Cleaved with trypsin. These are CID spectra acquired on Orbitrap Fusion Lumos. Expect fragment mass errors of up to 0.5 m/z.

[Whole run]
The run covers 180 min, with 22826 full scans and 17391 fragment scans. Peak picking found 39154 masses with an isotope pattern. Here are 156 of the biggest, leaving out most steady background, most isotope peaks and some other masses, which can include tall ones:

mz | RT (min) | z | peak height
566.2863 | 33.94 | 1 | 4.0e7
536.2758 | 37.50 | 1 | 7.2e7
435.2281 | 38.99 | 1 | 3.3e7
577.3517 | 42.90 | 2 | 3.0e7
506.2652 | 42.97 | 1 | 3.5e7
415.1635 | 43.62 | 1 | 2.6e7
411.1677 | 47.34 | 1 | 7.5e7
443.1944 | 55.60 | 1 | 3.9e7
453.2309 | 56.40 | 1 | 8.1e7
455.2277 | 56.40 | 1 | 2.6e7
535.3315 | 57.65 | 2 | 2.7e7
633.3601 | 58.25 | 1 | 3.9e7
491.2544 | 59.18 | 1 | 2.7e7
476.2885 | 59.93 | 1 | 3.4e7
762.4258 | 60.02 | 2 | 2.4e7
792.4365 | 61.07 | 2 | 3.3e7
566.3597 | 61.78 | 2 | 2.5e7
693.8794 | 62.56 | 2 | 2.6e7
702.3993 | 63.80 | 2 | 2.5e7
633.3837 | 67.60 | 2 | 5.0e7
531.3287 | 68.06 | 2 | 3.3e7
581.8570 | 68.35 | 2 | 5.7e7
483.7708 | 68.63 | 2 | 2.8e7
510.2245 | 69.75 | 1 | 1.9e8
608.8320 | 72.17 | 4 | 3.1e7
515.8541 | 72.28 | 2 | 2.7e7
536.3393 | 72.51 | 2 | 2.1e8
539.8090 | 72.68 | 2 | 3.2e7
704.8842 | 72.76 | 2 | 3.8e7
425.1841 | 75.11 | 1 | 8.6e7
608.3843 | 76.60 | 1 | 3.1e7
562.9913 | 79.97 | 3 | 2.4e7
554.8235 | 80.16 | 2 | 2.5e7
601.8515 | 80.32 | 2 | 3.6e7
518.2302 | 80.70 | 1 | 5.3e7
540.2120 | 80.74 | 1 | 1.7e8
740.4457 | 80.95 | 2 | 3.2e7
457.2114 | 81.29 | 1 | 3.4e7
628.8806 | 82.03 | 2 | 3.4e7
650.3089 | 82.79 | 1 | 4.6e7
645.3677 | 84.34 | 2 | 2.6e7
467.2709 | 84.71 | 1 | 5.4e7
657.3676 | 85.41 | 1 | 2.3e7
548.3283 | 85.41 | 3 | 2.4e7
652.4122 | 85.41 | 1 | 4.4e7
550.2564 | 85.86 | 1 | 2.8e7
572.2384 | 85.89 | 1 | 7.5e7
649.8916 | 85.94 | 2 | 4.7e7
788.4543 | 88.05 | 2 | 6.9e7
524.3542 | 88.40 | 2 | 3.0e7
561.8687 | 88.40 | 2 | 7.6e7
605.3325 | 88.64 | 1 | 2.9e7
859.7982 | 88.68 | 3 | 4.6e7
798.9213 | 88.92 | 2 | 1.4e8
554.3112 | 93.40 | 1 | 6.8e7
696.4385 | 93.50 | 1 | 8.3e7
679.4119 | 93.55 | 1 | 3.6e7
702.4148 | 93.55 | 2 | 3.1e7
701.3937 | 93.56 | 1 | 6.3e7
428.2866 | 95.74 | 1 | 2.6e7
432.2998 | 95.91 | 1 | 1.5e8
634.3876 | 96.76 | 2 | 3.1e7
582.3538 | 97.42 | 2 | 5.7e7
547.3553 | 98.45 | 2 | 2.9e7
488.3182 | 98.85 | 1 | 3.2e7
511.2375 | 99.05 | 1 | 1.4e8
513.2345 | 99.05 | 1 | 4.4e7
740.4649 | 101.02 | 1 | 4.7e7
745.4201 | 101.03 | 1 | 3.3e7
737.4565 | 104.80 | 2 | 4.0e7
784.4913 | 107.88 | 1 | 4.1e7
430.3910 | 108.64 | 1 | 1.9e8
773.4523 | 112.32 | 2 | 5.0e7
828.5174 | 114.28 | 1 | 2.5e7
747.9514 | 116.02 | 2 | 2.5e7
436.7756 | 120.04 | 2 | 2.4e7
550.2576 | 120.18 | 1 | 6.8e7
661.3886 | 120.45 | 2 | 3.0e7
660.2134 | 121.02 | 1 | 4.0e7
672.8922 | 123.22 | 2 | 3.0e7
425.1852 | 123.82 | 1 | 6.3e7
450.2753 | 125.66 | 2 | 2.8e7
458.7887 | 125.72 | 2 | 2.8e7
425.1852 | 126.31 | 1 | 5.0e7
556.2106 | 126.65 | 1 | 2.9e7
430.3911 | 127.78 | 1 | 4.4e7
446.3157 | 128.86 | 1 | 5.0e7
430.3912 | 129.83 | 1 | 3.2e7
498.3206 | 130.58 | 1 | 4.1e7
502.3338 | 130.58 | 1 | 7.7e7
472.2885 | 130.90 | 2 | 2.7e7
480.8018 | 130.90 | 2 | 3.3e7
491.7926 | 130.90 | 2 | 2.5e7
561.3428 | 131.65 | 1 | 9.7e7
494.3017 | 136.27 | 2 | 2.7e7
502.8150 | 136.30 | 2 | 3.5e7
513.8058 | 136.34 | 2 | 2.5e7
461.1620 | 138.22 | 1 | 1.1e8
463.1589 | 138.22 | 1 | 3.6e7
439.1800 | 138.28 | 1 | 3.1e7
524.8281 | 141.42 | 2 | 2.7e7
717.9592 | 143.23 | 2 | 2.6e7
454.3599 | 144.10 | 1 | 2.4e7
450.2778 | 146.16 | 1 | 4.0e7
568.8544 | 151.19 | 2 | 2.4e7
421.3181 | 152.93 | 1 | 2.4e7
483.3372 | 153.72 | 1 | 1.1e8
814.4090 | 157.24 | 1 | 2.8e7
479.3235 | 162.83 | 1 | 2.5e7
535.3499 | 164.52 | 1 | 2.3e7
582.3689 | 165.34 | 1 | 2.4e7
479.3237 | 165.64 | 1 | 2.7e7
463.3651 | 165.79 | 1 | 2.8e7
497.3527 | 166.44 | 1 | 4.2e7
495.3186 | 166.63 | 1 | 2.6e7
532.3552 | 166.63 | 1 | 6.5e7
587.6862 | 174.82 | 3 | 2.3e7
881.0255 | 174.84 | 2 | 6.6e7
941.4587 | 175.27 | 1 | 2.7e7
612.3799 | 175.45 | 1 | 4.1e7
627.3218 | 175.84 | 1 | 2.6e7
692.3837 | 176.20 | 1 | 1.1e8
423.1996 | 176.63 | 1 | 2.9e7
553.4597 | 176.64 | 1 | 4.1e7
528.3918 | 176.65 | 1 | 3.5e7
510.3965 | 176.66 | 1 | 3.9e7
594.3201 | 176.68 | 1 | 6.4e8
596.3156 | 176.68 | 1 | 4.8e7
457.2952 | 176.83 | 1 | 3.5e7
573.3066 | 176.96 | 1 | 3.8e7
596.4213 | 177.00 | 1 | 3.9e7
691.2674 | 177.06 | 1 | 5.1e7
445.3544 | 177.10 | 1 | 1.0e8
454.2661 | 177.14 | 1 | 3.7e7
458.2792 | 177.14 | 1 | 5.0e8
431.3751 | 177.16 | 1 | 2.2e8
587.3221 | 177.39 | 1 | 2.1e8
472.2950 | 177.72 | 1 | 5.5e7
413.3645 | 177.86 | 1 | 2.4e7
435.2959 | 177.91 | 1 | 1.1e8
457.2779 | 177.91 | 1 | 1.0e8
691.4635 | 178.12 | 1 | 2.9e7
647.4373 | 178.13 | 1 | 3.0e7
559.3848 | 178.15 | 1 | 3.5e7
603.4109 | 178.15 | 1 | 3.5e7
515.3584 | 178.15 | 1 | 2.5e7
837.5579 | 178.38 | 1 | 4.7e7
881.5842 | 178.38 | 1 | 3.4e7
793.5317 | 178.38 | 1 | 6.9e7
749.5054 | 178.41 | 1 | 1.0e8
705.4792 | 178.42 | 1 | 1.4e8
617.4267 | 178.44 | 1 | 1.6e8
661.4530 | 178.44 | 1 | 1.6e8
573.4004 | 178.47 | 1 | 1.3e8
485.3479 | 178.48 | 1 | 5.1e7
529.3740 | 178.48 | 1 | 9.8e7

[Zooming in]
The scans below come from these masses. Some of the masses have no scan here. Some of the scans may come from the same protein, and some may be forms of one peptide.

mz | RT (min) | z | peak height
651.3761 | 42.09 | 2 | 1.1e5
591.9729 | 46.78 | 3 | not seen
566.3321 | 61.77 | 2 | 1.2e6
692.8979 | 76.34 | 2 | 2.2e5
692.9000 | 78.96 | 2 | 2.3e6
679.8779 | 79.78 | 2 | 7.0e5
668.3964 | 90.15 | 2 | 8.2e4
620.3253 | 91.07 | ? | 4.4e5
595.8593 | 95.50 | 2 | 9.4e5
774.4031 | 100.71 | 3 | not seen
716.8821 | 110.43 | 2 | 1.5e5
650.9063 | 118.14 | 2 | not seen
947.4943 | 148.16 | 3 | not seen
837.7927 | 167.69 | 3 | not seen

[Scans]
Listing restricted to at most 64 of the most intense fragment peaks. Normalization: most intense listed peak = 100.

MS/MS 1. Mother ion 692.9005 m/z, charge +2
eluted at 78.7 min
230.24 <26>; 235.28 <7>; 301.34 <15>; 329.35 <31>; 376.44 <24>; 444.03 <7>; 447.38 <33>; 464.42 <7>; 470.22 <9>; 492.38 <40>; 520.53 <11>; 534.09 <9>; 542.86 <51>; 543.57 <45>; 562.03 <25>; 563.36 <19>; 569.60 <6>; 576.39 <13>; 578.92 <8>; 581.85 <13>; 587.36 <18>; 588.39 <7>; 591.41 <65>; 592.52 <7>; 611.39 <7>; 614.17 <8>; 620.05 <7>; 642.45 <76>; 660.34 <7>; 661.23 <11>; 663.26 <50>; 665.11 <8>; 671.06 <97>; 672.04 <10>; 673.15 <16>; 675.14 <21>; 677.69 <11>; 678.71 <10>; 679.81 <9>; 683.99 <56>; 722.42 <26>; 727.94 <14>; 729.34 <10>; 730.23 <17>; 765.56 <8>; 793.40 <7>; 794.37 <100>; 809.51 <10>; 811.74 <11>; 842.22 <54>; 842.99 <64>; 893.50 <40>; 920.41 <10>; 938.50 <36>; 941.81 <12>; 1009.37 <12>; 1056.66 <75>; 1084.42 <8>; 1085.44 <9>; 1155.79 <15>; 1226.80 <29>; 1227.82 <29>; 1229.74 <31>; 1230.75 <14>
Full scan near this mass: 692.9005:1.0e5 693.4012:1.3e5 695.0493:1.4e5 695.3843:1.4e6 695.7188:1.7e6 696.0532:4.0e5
Peptide matches:
1. [TMT6plex]-VYVMSEAK[TMT6plex] (99%)
Fragment matches:
230.24 <26> unknown; 235.28 <7> unknown; 301.34 <15> a1; 329.35 <31> b1; 376.44 <24> y1; 444.03 <7> unknown; 447.38 <33> y2; 464.42 <7> a2; 470.22 <9> unknown; 492.38 <40> b2; 520.53 <11> unknown; 534.09 <9> unknown; 542.86 <51> unknown; 543.57 <45> unknown; 562.03 <25> unknown; 563.36 <19> a3; 569.60 <6> unknown; 576.39 <13> y3; 578.92 <8> unknown; 581.85 <13> unknown; 587.36 <18> unknown; 588.39 <7> unknown; 591.41 <65> b3; 592.52 <7> b3 isotope; 611.39 <7> unknown; 614.17 <8> unknown; 620.05 <7> unknown; 642.45 <76> unknown; 660.34 <7> unknown; 661.23 <11> unknown; 663.26 <50> y4; 665.11 <8> unknown; 671.06 <97> unknown; 672.04 <10> unknown; 673.15 <16> unknown; 675.14 <21> unknown; 677.69 <11> unknown; 678.71 <10> unknown; 679.81 <9> unknown; 683.99 <56> p-H2O 2+; 722.42 <26> b4; 727.94 <14> unknown; 729.34 <10> unknown; 730.23 <17> unknown; 765.56 <8> unknown; 793.40 <7> unknown; 794.37 <100> y5; 809.51 <10> b5; 811.74 <11> unknown; 842.22 <54> unknown; 842.99 <64> unknown; 893.50 <40> y6; 920.41 <10> b6-H2O; 938.50 <36> b6; 941.81 <12> unknown; 1009.37 <12> unknown; 1056.66 <75> y7; 1084.42 <8> unknown; 1085.44 <9> unknown; 1155.79 <15> unknown; 1226.80 <29> unknown; 1227.82 <29> unknown; 1229.74 <31> unknown; 1230.75 <14> unknown

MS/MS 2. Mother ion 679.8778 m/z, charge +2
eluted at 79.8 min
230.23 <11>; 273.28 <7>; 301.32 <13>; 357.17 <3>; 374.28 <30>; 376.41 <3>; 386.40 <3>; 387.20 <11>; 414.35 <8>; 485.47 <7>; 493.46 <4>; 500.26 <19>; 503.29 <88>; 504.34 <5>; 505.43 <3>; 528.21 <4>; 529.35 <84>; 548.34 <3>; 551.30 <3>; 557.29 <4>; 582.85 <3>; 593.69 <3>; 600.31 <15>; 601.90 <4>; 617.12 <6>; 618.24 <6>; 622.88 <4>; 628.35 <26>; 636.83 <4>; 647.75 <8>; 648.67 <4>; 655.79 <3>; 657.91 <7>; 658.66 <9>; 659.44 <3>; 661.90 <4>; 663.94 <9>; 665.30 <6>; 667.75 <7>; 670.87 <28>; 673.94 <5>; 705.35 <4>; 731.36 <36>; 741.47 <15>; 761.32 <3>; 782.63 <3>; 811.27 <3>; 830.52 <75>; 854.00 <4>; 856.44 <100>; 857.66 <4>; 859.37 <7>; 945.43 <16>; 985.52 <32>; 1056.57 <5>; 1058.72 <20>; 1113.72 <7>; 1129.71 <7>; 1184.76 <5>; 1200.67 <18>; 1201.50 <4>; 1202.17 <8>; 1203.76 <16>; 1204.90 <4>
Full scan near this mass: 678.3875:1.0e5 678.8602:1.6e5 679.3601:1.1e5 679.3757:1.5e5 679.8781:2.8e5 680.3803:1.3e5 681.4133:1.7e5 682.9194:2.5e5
Peptide matches:
1. [TMT6plex]-AIDVIDEAGAR (99%)
Fragment matches:
230.23 <11> unknown; 273.28 <7> a1; 301.32 <13> b1; 357.17 <3> unknown; 374.28 <30> y4; 376.41 <3> unknown; 386.40 <3> a2; 387.20 <11> unknown; 414.35 <8> b2; 485.47 <7> unknown; 493.46 <4> unknown; 500.26 <19> unknown; 503.29 <88> y5; 504.34 <5> y5 isotope; 505.43 <3> unknown; 528.21 <4> unknown; 529.35 <84> b3; 548.34 <3> unknown; 551.30 <3> unknown; 557.29 <4> unknown; 582.85 <3> unknown; 593.69 <3> unknown; 600.31 <15> y6-H2O; 601.90 <4> unknown; 617.12 <6> unknown; 618.24 <6> unknown; 622.88 <4> unknown; 628.35 <26> b4; 636.83 <4> unknown; 647.75 <8> unknown; 648.67 <4> unknown; 655.79 <3> unknown; 657.91 <7> unknown; 658.66 <9> unknown; 659.44 <3> unknown; 661.90 <4> unknown; 663.94 <9> unknown; 665.30 <6> unknown; 667.75 <7> unknown; 670.87 <28> p-H2O 2+; 673.94 <5> unknown; 705.35 <4> unknown; 731.36 <36> y7; 741.47 <15> b5; 761.32 <3> unknown; 782.63 <3> unknown; 811.27 <3> unknown; 830.52 <75> y8; 854.00 <4> unknown; 856.44 <100> b6; 857.66 <4> unknown; 859.37 <7> unknown; 945.43 <16> y9; 985.52 <32> b7; 1056.57 <5> b8; 1058.72 <20> y10; 1113.72 <7> b9; 1129.71 <7> unknown; 1184.76 <5> b10; 1200.67 <18> unknown; 1201.50 <4> unknown; 1202.17 <8> unknown; 1203.76 <16> unknown; 1204.90 <4> unknown

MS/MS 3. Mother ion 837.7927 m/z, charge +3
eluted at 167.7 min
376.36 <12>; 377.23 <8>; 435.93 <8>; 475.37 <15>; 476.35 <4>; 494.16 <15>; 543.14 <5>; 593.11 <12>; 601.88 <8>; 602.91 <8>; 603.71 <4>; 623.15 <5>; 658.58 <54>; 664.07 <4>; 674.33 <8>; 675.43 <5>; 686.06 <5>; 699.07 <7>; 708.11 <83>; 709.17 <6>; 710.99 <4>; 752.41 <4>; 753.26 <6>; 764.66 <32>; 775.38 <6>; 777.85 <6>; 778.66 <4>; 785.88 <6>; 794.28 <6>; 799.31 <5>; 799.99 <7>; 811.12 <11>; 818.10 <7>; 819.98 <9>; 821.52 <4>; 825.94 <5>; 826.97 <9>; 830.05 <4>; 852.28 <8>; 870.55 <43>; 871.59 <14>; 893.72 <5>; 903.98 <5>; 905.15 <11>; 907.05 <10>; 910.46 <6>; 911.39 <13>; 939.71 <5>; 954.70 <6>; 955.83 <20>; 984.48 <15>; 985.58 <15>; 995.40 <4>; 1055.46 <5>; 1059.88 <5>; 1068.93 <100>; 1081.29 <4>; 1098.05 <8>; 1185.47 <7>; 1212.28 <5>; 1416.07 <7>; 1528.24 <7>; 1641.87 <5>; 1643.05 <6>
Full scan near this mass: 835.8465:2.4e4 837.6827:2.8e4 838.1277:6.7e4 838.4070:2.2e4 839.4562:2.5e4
Peptide matches:
1. [TMT6plex]-M[Oxidation]EM[Oxidation]VSFSELVLNPVAQVK[TMT6plex] (98%)
Fragment matches:
376.36 <12> y1; 377.23 <8> unknown; 435.93 <8> y6 2+; 475.37 <15> y2; 476.35 <4> y2 isotope; 494.16 <15> unknown; 543.14 <5> unknown; 593.11 <12> unknown; 601.88 <8> unknown; 602.91 <8> unknown; 603.71 <4> unknown; 623.15 <5> unknown; 658.58 <54> b9 2+; 664.07 <4> unknown; 674.33 <8> y4; 675.43 <5> unknown; 686.06 <5> unknown; 699.07 <7> unknown; 708.11 <83> b10 2+; 709.17 <6> unknown; 710.99 <4> unknown; 752.41 <4> b4; 753.26 <6> unknown; 764.66 <32> b11 2+; 775.38 <6> unknown; 777.85 <6> unknown; 778.66 <4> unknown; 785.88 <6> unknown; 794.28 <6> unknown; 799.31 <5> unknown; 799.99 <7> unknown; 811.12 <11> unknown; 818.10 <7> unknown; 819.98 <9> unknown; 821.52 <4> unknown; 825.94 <5> unknown; 826.97 <9> unknown; 830.05 <4> unknown; 852.28 <8> unknown; 870.55 <43> y6; 871.59 <14> y6 isotope; 893.72 <5> unknown; 903.98 <5> unknown; 905.15 <11> unknown; 907.05 <10> unknown; 910.46 <6> b14-H2O 2+; 911.39 <13> unknown; 939.71 <5> unknown; 954.70 <6> unknown; 955.83 <20> unknown; 984.48 <15> y7; 985.58 <15> unknown; 995.40 <4> unknown; 1055.46 <5> b7-H2O; 1059.88 <5> unknown; 1068.93 <100> b17 2+; 1081.29 <4> unknown; 1098.05 <8> unknown; 1185.47 <7> unknown; 1212.28 <5> unknown; 1416.07 <7> unknown; 1528.24 <7> unknown; 1641.87 <5> b12; 1643.05 <6> b12 isotope

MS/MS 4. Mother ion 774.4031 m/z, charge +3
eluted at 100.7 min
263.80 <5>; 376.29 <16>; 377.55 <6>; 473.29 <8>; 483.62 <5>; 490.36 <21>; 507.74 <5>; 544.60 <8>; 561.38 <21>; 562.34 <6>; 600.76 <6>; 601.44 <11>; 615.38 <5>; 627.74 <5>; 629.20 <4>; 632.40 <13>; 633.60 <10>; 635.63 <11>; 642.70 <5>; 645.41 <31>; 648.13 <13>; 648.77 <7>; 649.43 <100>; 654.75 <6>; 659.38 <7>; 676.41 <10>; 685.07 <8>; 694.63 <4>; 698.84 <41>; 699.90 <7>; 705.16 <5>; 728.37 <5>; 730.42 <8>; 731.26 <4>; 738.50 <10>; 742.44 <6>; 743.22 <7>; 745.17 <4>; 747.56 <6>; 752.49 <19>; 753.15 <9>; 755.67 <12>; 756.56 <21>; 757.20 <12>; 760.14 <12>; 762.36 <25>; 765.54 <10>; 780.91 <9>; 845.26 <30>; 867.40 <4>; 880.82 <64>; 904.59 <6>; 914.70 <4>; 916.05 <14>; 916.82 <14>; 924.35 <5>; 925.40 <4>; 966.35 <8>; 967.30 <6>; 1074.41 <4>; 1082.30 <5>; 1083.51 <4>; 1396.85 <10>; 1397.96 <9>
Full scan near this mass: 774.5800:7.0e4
Peptide matches:
1. [TMT6plex]-FVQAYQSDEVYEAANK[TMT6plex] isolated at M+1 (90%)
Fragment matches:
263.80 <5> unknown; 376.29 <16> y1; 377.55 <6> unknown; 473.29 <8> y2-NH3; 483.62 <5> unknown; 490.36 <21> y2; 507.74 <5> unknown; 544.60 <8> unknown; 561.38 <21> y3; 562.34 <6> y3 isotope; 600.76 <6> unknown; 601.44 <11> unknown; 615.38 <5> y4-NH3; 627.74 <5> unknown; 629.20 <4> unknown; 632.40 <13> y4; 633.60 <10> unknown; 635.63 <11> unknown; 642.70 <5> unknown; 645.41 <31> unknown; 648.13 <13> unknown; 648.77 <7> unknown; 649.43 <100> b9 2+; 654.75 <6> unknown; 659.38 <7> unknown; 676.41 <10> unknown; 685.07 <8> unknown; 694.63 <4> unknown; 698.84 <41> b10 2+; 699.90 <7> unknown; 705.16 <5> unknown; 728.37 <5> unknown; 730.42 <8> unknown; 731.26 <4> unknown; 738.50 <10> unknown; 742.44 <6> unknown; 743.22 <7> unknown; 745.17 <4> unknown; 747.56 <6> unknown; 752.49 <19> unknown; 753.15 <9> unknown; 755.67 <12> unknown; 756.56 <21> unknown; 757.20 <12> unknown; 760.14 <12> unknown; 762.36 <25> unknown; 765.54 <10> unknown; 780.91 <9> unknown; 845.26 <30> b12 2+; 867.40 <4> unknown; 880.82 <64> b13 2+; 904.59 <6> unknown; 914.70 <4> unknown; 916.05 <14> b14 2+; 916.82 <14> unknown; 924.35 <5> unknown; 925.40 <4> unknown; 966.35 <8> unknown; 967.30 <6> unknown; 1074.41 <4> unknown; 1082.30 <5> unknown; 1083.51 <4> unknown; 1396.85 <10> b10; 1397.96 <9> b10 isotope

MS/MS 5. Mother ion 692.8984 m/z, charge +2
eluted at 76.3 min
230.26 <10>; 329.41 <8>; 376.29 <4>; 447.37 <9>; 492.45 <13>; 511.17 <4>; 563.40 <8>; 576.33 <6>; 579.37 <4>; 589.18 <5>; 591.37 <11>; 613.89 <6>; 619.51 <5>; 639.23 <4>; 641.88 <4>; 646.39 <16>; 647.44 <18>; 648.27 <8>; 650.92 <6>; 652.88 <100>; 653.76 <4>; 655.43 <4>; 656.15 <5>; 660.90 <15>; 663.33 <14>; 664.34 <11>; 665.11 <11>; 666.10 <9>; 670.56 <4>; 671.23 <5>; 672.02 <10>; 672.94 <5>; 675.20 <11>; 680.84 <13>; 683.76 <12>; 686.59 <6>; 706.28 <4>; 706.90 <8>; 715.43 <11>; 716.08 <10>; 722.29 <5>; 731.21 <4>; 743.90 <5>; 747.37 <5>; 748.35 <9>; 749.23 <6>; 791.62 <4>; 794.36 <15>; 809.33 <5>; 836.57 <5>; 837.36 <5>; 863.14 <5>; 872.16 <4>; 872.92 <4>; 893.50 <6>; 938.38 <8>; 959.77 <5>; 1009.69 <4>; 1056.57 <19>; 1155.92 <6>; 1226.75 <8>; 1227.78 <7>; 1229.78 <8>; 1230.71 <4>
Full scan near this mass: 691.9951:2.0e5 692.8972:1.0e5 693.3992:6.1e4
Same precursor as scan 1, but 2 min earlier. The peaks in common include scan 1's b6, y1, y2, y3, y4, y5, y6 and y7.
Peptide matches:
1. [TMT6plex]-VYVMSEAK[TMT6plex] (99%)
Fragment matches:
230.26 <10> unknown; 329.41 <8> b1; 376.29 <4> y1; 447.37 <9> y2; 492.45 <13> b2; 511.17 <4> unknown; 563.40 <8> a3; 576.33 <6> y3; 579.37 <4> unknown; 589.18 <5> unknown; 591.37 <11> b3; 613.89 <6> unknown; 619.51 <5> unknown; 639.23 <4> unknown; 641.88 <4> unknown; 646.39 <16> y4-NH3; 647.44 <18> unknown; 648.27 <8> unknown; 650.92 <6> unknown; 652.88 <100> unknown; 653.76 <4> unknown; 655.43 <4> unknown; 656.15 <5> unknown; 660.90 <15> unknown; 663.33 <14> y4; 664.34 <11> unknown; 665.11 <11> unknown; 666.10 <9> unknown; 670.56 <4> unknown; 671.23 <5> unknown; 672.02 <10> unknown; 672.94 <5> unknown; 675.20 <11> unknown; 680.84 <13> unknown; 683.76 <12> p-H2O 2+; 686.59 <6> unknown; 706.28 <4> unknown; 706.90 <8> unknown; 715.43 <11> unknown; 716.08 <10> unknown; 722.29 <5> b4; 731.21 <4> unknown; 743.90 <5> unknown; 747.37 <5> unknown; 748.35 <9> unknown; 749.23 <6> unknown; 791.62 <4> unknown; 794.36 <15> y5; 809.33 <5> b5; 836.57 <5> unknown; 837.36 <5> unknown; 863.14 <5> unknown; 872.16 <4> unknown; 872.92 <4> unknown; 893.50 <6> y6; 938.38 <8> b6; 959.77 <5> unknown; 1009.69 <4> b7; 1056.57 <19> y7; 1155.92 <6> unknown; 1226.75 <8> unknown; 1227.78 <7> unknown; 1229.78 <8> unknown; 1230.71 <4> unknown

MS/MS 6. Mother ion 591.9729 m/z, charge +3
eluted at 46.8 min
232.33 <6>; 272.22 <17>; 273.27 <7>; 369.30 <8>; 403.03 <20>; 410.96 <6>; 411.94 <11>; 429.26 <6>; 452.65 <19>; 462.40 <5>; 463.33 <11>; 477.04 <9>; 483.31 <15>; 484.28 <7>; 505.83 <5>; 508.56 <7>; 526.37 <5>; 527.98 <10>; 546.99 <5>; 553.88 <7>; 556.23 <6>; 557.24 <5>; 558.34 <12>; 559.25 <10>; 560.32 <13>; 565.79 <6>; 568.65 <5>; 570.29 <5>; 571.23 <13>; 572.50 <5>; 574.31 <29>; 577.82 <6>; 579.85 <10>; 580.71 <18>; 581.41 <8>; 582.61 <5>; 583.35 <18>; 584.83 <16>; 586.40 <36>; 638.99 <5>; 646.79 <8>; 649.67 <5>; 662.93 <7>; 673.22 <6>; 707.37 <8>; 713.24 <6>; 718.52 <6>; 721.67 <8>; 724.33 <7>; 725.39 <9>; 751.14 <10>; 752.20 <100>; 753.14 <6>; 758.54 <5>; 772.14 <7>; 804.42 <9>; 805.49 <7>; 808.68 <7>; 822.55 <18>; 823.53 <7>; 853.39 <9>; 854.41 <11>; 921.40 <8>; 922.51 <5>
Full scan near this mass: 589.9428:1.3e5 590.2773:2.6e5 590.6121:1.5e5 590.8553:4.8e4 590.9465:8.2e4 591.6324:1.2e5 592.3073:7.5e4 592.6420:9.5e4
Peptide matches:
1. [TMT6plex]-AQEYTVEQLNHGR (99%)
Fragment matches:
232.33 <6> y2; 272.22 <17> unknown; 273.27 <7> unknown; 369.30 <8> y3; 403.03 <20> unknown; 410.96 <6> unknown; 411.94 <11> unknown; 429.26 <6> b2; 452.65 <19> unknown; 462.40 <5> unknown; 463.33 <11> unknown; 477.04 <9> y8 2+; 483.31 <15> y4; 484.28 <7> unknown; 505.83 <5> unknown; 508.56 <7> unknown; 526.37 <5> unknown; 527.98 <10> unknown; 546.99 <5> unknown; 553.88 <7> unknown; 556.23 <6> unknown; 557.24 <5> unknown; 558.34 <12> b3; 559.25 <10> unknown; 560.32 <13> unknown; 565.79 <6> unknown; 568.65 <5> unknown; 570.29 <5> unknown; 571.23 <13> unknown; 572.50 <5> unknown; 574.31 <29> unknown; 577.82 <6> unknown; 579.85 <10> unknown; 580.71 <18> unknown; 581.41 <8> unknown; 582.61 <5> unknown; 583.35 <18> unknown; 584.83 <16> unknown; 586.40 <36> p-H2O 3+; 638.99 <5> unknown; 646.79 <8> b9 2+; 649.67 <5> unknown; 662.93 <7> unknown; 673.22 <6> unknown; 707.37 <8> unknown; 713.24 <6> unknown; 718.52 <6> unknown; 721.67 <8> unknown; 724.33 <7> y6; 725.39 <9> unknown; 751.14 <10> unknown; 752.20 <100> unknown; 753.14 <6> unknown; 758.54 <5> unknown; 772.14 <7> b11 2+; 804.42 <9> b5-H2O; 805.49 <7> unknown; 808.68 <7> unknown; 822.55 <18> b5; 823.53 <7> b5 isotope; 853.39 <9> y7; 854.41 <11> unknown; 921.40 <8> b6; 922.51 <5> b6 isotope

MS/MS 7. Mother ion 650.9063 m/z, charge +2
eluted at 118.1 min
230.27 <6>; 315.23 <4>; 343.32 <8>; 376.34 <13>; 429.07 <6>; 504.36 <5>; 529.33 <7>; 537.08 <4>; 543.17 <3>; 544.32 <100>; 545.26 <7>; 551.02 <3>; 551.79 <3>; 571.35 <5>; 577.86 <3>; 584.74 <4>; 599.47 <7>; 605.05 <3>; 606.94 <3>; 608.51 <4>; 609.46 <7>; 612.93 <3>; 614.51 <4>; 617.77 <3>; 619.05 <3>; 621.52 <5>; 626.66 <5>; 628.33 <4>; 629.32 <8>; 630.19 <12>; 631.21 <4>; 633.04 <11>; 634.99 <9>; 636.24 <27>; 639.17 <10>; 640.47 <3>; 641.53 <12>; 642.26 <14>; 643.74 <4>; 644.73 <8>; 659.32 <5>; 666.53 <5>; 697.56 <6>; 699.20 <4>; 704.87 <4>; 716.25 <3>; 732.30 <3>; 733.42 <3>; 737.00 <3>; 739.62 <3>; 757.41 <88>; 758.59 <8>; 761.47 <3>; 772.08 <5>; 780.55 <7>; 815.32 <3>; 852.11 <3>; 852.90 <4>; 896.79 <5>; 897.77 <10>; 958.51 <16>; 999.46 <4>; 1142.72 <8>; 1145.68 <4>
Peptide matches:
1. [TMT6plex]-IWLDPAK[TMT6plex] (90%)
Fragment matches:
230.27 <6> unknown; 315.23 <4> a1; 343.32 <8> b1; 376.34 <13> y1; 429.07 <6> unknown; 504.36 <5> unknown; 529.33 <7> b2; 537.08 <4> unknown; 543.17 <3> unknown; 544.32 <100> y3; 545.26 <7> y3 isotope; 551.02 <3> unknown; 551.79 <3> unknown; 571.35 <5> unknown; 577.86 <3> unknown; 584.74 <4> unknown; 599.47 <7> unknown; 605.05 <3> unknown; 606.94 <3> unknown; 608.51 <4> unknown; 609.46 <7> unknown; 612.93 <3> unknown; 614.51 <4> unknown; 617.77 <3> unknown; 619.05 <3> unknown; 621.52 <5> unknown; 626.66 <5> unknown; 628.33 <4> unknown; 629.32 <8> unknown; 630.19 <12> unknown; 631.21 <4> unknown; 633.04 <11> unknown; 634.99 <9> unknown; 636.24 <27> unknown; 639.17 <10> unknown; 640.47 <3> unknown; 641.53 <12> unknown; 642.26 <14> unknown; 643.74 <4> unknown; 644.73 <8> unknown; 659.32 <5> y4; 666.53 <5> unknown; 697.56 <6> unknown; 699.20 <4> unknown; 704.87 <4> unknown; 716.25 <3> unknown; 732.30 <3> unknown; 733.42 <3> unknown; 737.00 <3> unknown; 739.62 <3> unknown; 757.41 <88> b4; 758.59 <8> b4 isotope; 761.47 <3> unknown; 772.08 <5> unknown; 780.55 <7> unknown; 815.32 <3> unknown; 852.11 <3> unknown; 852.90 <4> unknown; 896.79 <5> unknown; 897.77 <10> unknown; 958.51 <16> y6; 999.46 <4> unknown; 1142.72 <8> unknown; 1145.68 <4> unknown

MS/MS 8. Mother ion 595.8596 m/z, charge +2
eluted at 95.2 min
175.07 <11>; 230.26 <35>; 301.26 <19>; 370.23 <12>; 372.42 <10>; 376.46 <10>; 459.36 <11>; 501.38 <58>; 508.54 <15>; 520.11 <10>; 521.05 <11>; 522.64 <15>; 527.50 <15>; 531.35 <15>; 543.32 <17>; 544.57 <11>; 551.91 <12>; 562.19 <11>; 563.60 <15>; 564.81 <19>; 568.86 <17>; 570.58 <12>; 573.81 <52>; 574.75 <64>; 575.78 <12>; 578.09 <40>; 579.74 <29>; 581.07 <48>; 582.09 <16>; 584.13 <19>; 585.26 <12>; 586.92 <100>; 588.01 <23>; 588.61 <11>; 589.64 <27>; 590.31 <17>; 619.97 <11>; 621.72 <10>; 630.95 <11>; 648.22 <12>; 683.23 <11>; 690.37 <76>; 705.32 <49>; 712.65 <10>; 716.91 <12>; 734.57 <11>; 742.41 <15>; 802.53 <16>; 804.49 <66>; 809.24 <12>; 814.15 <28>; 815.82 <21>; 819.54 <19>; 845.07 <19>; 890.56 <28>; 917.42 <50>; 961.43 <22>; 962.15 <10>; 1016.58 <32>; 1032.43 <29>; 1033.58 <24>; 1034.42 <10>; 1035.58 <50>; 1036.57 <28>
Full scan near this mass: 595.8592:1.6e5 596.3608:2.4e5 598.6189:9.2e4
Peptide matches:
1. [TMT6plex]-AAEFGVLVR (99%)
Fragment matches:
175.07 <11> y1; 230.26 <35> unknown; 301.26 <19> b1; 370.23 <12> y3-NH3; 372.42 <10> b2; 376.46 <10> unknown; 459.36 <11> unknown; 501.38 <58> b3; 508.54 <15> unknown; 520.11 <10> unknown; 521.05 <11> unknown; 522.64 <15> unknown; 527.50 <15> unknown; 531.35 <15> unknown; 543.32 <17> y5; 544.57 <11> unknown; 551.91 <12> unknown; 562.19 <11> unknown; 563.60 <15> unknown; 564.81 <19> unknown; 568.86 <17> unknown; 570.58 <12> unknown; 573.81 <52> unknown; 574.75 <64> unknown; 575.78 <12> unknown; 578.09 <40> unknown; 579.74 <29> unknown; 581.07 <48> unknown; 582.09 <16> unknown; 584.13 <19> unknown; 585.26 <12> unknown; 586.92 <100> p-H2O 2+; 588.01 <23> unknown; 588.61 <11> unknown; 589.64 <27> unknown; 590.31 <17> unknown; 619.97 <11> unknown; 621.72 <10> unknown; 630.95 <11> unknown; 648.22 <12> b4; 683.23 <11> unknown; 690.37 <76> y6; 705.32 <49> b5; 712.65 <10> unknown; 716.91 <12> unknown; 734.57 <11> unknown; 742.41 <15> unknown; 802.53 <16> unknown; 804.49 <66> b6; 809.24 <12> unknown; 814.15 <28> unknown; 815.82 <21> unknown; 819.54 <19> y7; 845.07 <19> unknown; 890.56 <28> y8; 917.42 <50> b7; 961.43 <22> unknown; 962.15 <10> unknown; 1016.58 <32> b8; 1032.43 <29> unknown; 1033.58 <24> unknown; 1034.42 <10> unknown; 1035.58 <50> unknown; 1036.57 <28> unknown

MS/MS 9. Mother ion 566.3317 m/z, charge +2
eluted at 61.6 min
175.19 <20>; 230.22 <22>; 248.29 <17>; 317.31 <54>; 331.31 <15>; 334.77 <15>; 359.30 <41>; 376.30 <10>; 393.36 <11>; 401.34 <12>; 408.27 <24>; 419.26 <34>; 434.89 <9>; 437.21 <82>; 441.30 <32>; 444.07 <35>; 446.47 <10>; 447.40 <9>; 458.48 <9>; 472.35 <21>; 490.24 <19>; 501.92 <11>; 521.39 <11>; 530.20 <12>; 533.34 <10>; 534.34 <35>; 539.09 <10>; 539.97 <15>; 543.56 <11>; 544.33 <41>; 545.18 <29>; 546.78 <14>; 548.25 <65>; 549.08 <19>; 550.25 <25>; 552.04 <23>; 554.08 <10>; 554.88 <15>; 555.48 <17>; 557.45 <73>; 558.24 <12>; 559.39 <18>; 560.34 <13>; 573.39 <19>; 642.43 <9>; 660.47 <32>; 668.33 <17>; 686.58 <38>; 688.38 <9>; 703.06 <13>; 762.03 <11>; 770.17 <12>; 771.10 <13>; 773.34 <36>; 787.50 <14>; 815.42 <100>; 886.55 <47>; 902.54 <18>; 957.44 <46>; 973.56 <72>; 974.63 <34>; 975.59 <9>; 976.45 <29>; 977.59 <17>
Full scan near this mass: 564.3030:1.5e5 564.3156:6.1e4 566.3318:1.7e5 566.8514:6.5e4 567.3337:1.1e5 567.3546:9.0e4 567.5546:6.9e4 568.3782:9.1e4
Peptide matches:
1. [TMT6plex]-EITLEAAR (99%)
Fragment matches:
175.19 <20> y1; 230.22 <22> unknown; 248.29 <17> unknown; 317.31 <54> y3; 331.31 <15> a1; 334.77 <15> unknown; 359.30 <41> b1; 376.30 <10> unknown; 393.36 <11> unknown; 401.34 <12> unknown; 408.27 <24> unknown; 419.26 <34> unknown; 434.89 <9> unknown; 437.21 <82> unknown; 441.30 <32> unknown; 444.07 <35> unknown; 446.47 <10> y4; 447.40 <9> unknown; 458.48 <9> unknown; 472.35 <21> b2; 490.24 <19> unknown; 501.92 <11> unknown; 521.39 <11> unknown; 530.20 <12> unknown; 533.34 <10> unknown; 534.34 <35> unknown; 539.09 <10> unknown; 539.97 <15> unknown; 543.56 <11> unknown; 544.33 <41> unknown; 545.18 <29> unknown; 546.78 <14> unknown; 548.25 <65> unknown; 549.08 <19> unknown; 550.25 <25> unknown; 552.04 <23> unknown; 554.08 <10> unknown; 554.88 <15> unknown; 555.48 <17> b3-H2O; 557.45 <73> p-H2O 2+; 558.24 <12> unknown; 559.39 <18> y5; 560.34 <13> unknown; 573.39 <19> b3; 642.43 <9> y6-H2O; 660.47 <32> y6; 668.33 <17> unknown; 686.58 <38> b4; 688.38 <9> unknown; 703.06 <13> unknown; 762.03 <11> unknown; 770.17 <12> unknown; 771.10 <13> unknown; 773.34 <36> y7; 787.50 <14> unknown; 815.42 <100> b5; 886.55 <47> b6; 902.54 <18> unknown; 957.44 <46> b7; 973.56 <72> unknown; 974.63 <34> unknown; 975.59 <9> unknown; 976.45 <29> unknown; 977.59 <17> unknown

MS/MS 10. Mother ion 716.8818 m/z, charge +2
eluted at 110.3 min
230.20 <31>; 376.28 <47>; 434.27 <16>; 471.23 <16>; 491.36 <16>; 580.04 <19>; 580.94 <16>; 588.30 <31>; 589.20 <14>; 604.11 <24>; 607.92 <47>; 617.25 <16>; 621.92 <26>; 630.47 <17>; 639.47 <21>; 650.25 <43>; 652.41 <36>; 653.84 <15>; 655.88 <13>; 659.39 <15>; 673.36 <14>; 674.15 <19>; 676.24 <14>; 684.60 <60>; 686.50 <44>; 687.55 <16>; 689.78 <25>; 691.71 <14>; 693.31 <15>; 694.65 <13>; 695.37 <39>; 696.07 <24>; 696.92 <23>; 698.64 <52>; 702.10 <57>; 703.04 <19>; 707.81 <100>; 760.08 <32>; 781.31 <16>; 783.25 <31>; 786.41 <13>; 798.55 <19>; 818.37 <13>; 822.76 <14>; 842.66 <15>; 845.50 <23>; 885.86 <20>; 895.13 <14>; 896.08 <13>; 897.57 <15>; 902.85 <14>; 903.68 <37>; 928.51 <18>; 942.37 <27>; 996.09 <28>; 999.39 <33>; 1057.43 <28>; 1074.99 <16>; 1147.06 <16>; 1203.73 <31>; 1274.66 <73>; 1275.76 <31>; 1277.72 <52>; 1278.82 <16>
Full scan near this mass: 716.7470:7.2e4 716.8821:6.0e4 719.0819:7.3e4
Peptide matches:
1. [TMT6plex]-GFSEMFEK[TMT6plex] (98%)
Fragment matches:
230.20 <31> unknown; 376.28 <47> y1; 434.27 <16> b2; 471.23 <16> unknown; 491.36 <16> unknown; 580.04 <19> unknown; 580.94 <16> unknown; 588.30 <31> unknown; 589.20 <14> unknown; 604.11 <24> unknown; 607.92 <47> unknown; 617.25 <16> unknown; 621.92 <26> unknown; 630.47 <17> unknown; 639.47 <21> unknown; 650.25 <43> b4; 652.41 <36> y3; 653.84 <15> unknown; 655.88 <13> unknown; 659.39 <15> unknown; 673.36 <14> unknown; 674.15 <19> unknown; 676.24 <14> unknown; 684.60 <60> unknown; 686.50 <44> unknown; 687.55 <16> unknown; 689.78 <25> unknown; 691.71 <14> unknown; 693.31 <15> unknown; 694.65 <13> unknown; 695.37 <39> unknown; 696.07 <24> unknown; 696.92 <23> unknown; 698.64 <52> unknown; 702.10 <57> unknown; 703.04 <19> unknown; 707.81 <100> p-H2O 2+; 760.08 <32> unknown; 781.31 <16> b5; 783.25 <31> y4; 786.41 <13> unknown; 798.55 <19> unknown; 818.37 <13> unknown; 822.76 <14> unknown; 842.66 <15> unknown; 845.50 <23> unknown; 885.86 <20> unknown; 895.13 <14> unknown; 896.08 <13> unknown; 897.57 <15> unknown; 902.85 <14> unknown; 903.68 <37> unknown; 928.51 <18> b6; 942.37 <27> unknown; 996.09 <28> unknown; 999.39 <33> y6; 1057.43 <28> b7; 1074.99 <16> unknown; 1147.06 <16> unknown; 1203.73 <31> unknown; 1274.66 <73> unknown; 1275.76 <31> unknown; 1277.72 <52> unknown; 1278.82 <16> unknown

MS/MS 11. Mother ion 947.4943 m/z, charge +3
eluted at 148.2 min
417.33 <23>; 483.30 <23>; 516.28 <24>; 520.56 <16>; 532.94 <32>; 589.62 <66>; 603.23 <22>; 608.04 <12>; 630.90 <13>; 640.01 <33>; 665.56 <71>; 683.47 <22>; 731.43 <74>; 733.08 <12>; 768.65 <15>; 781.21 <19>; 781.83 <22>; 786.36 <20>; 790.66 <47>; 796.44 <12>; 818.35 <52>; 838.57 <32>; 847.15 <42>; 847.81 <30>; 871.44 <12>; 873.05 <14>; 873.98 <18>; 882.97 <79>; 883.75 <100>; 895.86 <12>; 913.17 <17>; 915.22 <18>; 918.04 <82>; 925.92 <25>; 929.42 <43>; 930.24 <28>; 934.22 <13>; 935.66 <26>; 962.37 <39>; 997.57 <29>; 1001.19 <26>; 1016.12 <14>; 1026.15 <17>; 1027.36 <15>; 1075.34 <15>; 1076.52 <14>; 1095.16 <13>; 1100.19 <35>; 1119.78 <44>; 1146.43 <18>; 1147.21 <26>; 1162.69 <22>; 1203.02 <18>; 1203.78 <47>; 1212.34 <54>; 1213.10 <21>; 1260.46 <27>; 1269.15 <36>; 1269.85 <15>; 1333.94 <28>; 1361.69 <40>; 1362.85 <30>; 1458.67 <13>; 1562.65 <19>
Peptide matches:
1. [TMT6plex]-NNEHIQVITSLTNALDDESVIER isolated at M+1 (75%)
2. [TMT6plex]-NNEHIQVITSLTN[Deamidated]ALDDESVIER (10%)
3. [TMT6plex]-N[Deamidated]NEHIQVITSLTNALDDESVIER (10%)
A deamidated peptide is hard to tell from a heavier isotope of the unmodified one.
Fragment matches under the best match:
417.33 <23> y3; 483.30 <23> b6 2+; 516.28 <24> y4; 520.56 <16> unknown; 532.94 <32> b7 2+; 589.62 <66> b8 2+; 603.23 <22> y5; 608.04 <12> unknown; 630.90 <13> y11 2+; 640.01 <33> b9 2+; 665.56 <71> unknown; 683.47 <22> b10 2+; 731.43 <74> unknown; 733.08 <12> unknown; 768.65 <15> unknown; 781.21 <19> unknown; 781.83 <22> unknown; 786.36 <20> unknown; 790.66 <47> b12 2+; 796.44 <12> unknown; 818.35 <52> unknown; 838.57 <32> b13-H2O 2+; 847.15 <42> unknown; 847.81 <30> b13 2+; 871.44 <12> unknown; 873.05 <14> unknown; 873.98 <18> b14-H2O 2+; 882.97 <79> b14 2+; 883.75 <100> unknown; 895.86 <12> unknown; 913.17 <17> unknown; 915.22 <18> unknown; 918.04 <82> unknown; 925.92 <25> unknown; 929.42 <43> unknown; 930.24 <28> unknown; 934.22 <13> unknown; 935.66 <26> unknown; 962.37 <39> y8; 997.57 <29> unknown; 1001.19 <26> unknown; 1016.12 <14> unknown; 1026.15 <17> unknown; 1027.36 <15> unknown; 1075.34 <15> y9; 1076.52 <14> unknown; 1095.16 <13> unknown; 1100.19 <35> unknown; 1119.78 <44> unknown; 1146.43 <18> y10; 1147.21 <26> unknown; 1162.69 <22> b19 2+; 1203.02 <18> unknown; 1203.78 <47> unknown; 1212.34 <54> b20 2+; 1213.10 <21> unknown; 1260.46 <27> y11; 1269.15 <36> b21 2+; 1269.85 <15> unknown; 1333.94 <28> unknown; 1361.69 <40> y12; 1362.85 <30> y12 isotope; 1458.67 <13> unknown; 1562.65 <19> unknown

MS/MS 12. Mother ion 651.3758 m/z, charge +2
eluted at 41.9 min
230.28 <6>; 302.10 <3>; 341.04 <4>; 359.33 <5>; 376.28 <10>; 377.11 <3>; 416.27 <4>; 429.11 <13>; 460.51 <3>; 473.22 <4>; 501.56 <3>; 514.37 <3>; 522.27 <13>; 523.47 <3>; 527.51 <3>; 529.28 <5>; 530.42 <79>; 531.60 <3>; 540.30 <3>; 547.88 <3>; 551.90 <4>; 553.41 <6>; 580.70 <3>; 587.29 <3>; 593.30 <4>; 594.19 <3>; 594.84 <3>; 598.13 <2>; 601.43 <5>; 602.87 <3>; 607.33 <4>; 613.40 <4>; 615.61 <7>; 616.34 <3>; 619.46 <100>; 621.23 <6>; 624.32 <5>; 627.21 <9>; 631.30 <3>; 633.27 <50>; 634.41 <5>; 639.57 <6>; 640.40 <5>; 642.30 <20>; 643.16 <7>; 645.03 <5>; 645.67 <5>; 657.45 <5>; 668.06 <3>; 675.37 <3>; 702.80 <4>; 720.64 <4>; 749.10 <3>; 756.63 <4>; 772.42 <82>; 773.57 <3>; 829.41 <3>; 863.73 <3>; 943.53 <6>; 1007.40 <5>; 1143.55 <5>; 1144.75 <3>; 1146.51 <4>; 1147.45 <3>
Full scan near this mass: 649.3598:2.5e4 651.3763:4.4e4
Peptide matches:
1. [TMT6plex]-EGLQDGPK[TMT6plex] (99%)
Fragment matches:
230.28 <6> unknown; 302.10 <3> unknown; 341.04 <4> unknown; 359.33 <5> unknown; 376.28 <10> y1; 377.11 <3> y1 isotope; 416.27 <4> b2; 429.11 <13> unknown; 460.51 <3> unknown; 473.22 <4> y2; 501.56 <3> unknown; 514.37 <3> unknown; 522.27 <13> unknown; 523.47 <3> unknown; 527.51 <3> unknown; 529.28 <5> b3; 530.42 <79> y3; 531.60 <3> y3 isotope; 540.30 <3> unknown; 547.88 <3> unknown; 551.90 <4> unknown; 553.41 <6> unknown; 580.70 <3> unknown; 587.29 <3> unknown; 593.30 <4> unknown; 594.19 <3> unknown; 594.84 <3> unknown; 598.13 <2> unknown; 601.43 <5> unknown; 602.87 <3> unknown; 607.33 <4> unknown; 613.40 <4> unknown; 615.61 <7> unknown; 616.34 <3> unknown; 619.46 <100> unknown; 621.23 <6> unknown; 624.32 <5> unknown; 627.21 <9> y4-H2O; 631.30 <3> unknown; 633.27 <50> unknown; 634.41 <5> unknown; 639.57 <6> unknown; 640.40 <5> unknown; 642.30 <20> p-H2O 2+; 643.16 <7> unknown; 645.03 <5> unknown; 645.67 <5> unknown; 657.45 <5> b4; 668.06 <3> unknown; 675.37 <3> unknown; 702.80 <4> unknown; 720.64 <4> unknown; 749.10 <3> unknown; 756.63 <4> unknown; 772.42 <82> b5; 773.57 <3> unknown; 829.41 <3> b6; 863.73 <3> unknown; 943.53 <6> y7; 1007.40 <5> unknown; 1143.55 <5> unknown; 1144.75 <3> unknown; 1146.51 <4> unknown; 1147.45 <3> unknown

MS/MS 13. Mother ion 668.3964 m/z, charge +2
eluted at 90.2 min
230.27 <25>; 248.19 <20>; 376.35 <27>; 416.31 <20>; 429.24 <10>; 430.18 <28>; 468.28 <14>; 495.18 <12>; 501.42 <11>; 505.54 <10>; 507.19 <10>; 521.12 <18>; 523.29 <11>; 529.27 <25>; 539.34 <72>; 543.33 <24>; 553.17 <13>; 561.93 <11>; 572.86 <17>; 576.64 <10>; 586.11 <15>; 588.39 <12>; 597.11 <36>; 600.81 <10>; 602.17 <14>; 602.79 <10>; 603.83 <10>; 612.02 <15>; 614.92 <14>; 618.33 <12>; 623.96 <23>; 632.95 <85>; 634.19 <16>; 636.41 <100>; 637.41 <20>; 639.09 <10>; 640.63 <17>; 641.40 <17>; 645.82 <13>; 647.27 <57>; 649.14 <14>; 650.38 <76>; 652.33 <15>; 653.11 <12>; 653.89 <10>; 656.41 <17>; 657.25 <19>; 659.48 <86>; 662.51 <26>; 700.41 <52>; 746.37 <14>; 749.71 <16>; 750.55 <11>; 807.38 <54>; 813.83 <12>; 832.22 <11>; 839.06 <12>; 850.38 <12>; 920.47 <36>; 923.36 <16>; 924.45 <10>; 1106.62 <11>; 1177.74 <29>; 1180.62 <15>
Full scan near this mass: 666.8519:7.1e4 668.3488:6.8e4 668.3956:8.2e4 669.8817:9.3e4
Peptide matches:
1. [TMT6plex]-WIGNPYK[TMT6plex] (99%)
Fragment matches:
230.27 <25> unknown; 248.19 <20> unknown; 376.35 <27> y1; 416.31 <20> b1; 429.24 <10> unknown; 430.18 <28> unknown; 468.28 <14> unknown; 495.18 <12> unknown; 501.42 <11> a2; 505.54 <10> unknown; 507.19 <10> unknown; 521.12 <18> unknown; 523.29 <11> unknown; 529.27 <25> b2; 539.34 <72> y2; 543.33 <24> unknown; 553.17 <13> unknown; 561.93 <11> unknown; 572.86 <17> unknown; 576.64 <10> unknown; 586.11 <15> unknown; 588.39 <12> unknown; 597.11 <36> unknown; 600.81 <10> unknown; 602.17 <14> unknown; 602.79 <10> unknown; 603.83 <10> unknown; 612.02 <15> unknown; 614.92 <14> unknown; 618.33 <12> y3-H2O; 623.96 <23> unknown; 632.95 <85> unknown; 634.19 <16> unknown; 636.41 <100> y3; 637.41 <20> y3 isotope; 639.09 <10> unknown; 640.63 <17> unknown; 641.40 <17> unknown; 645.82 <13> unknown; 647.27 <57> unknown; 649.14 <14> unknown; 650.38 <76> unknown; 652.33 <15> unknown; 653.11 <12> unknown; 653.89 <10> unknown; 656.41 <17> unknown; 657.25 <19> unknown; 659.48 <86> p-H2O 2+; 662.51 <26> unknown; 700.41 <52> b4; 746.37 <14> unknown; 749.71 <16> unknown; 750.55 <11> unknown; 807.38 <54> y5; 813.83 <12> unknown; 832.22 <11> unknown; 839.06 <12> unknown; 850.38 <12> unknown; 920.47 <36> y6; 923.36 <16> unknown; 924.45 <10> unknown; 1106.62 <11> unknown; 1177.74 <29> unknown; 1180.62 <15> unknown

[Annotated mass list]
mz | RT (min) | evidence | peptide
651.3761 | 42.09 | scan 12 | [TMT6plex]-EGLQDGPK[TMT6plex]
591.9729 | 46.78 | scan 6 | [TMT6plex]-AQEYTVEQLNHGR
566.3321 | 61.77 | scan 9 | [TMT6plex]-EITLEAAR
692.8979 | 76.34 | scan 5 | [TMT6plex]-VYVMSEAK[TMT6plex]
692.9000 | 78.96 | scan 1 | [TMT6plex]-VYVMSEAK[TMT6plex]
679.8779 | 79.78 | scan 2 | [TMT6plex]-AIDVIDEAGAR
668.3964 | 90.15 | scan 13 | [TMT6plex]-WIGNPYK[TMT6plex]
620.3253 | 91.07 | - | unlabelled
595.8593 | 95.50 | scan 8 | [TMT6plex]-AAEFGVLVR
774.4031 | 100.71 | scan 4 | [TMT6plex]-FVQAYQSDEVYEAANK[TMT6plex] isolated at M+1
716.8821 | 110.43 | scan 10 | [TMT6plex]-GFSEMFEK[TMT6plex]
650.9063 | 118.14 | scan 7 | [TMT6plex]-IWLDPAK[TMT6plex]
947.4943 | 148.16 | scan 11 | [TMT6plex]-NNEHIQVITSLTNALDDESVIER isolated at M+1 (uncertain)
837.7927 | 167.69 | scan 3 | [TMT6plex]-M[Oxidation]EM[Oxidation]VSFSELVLNPVAQVK[TMT6plex]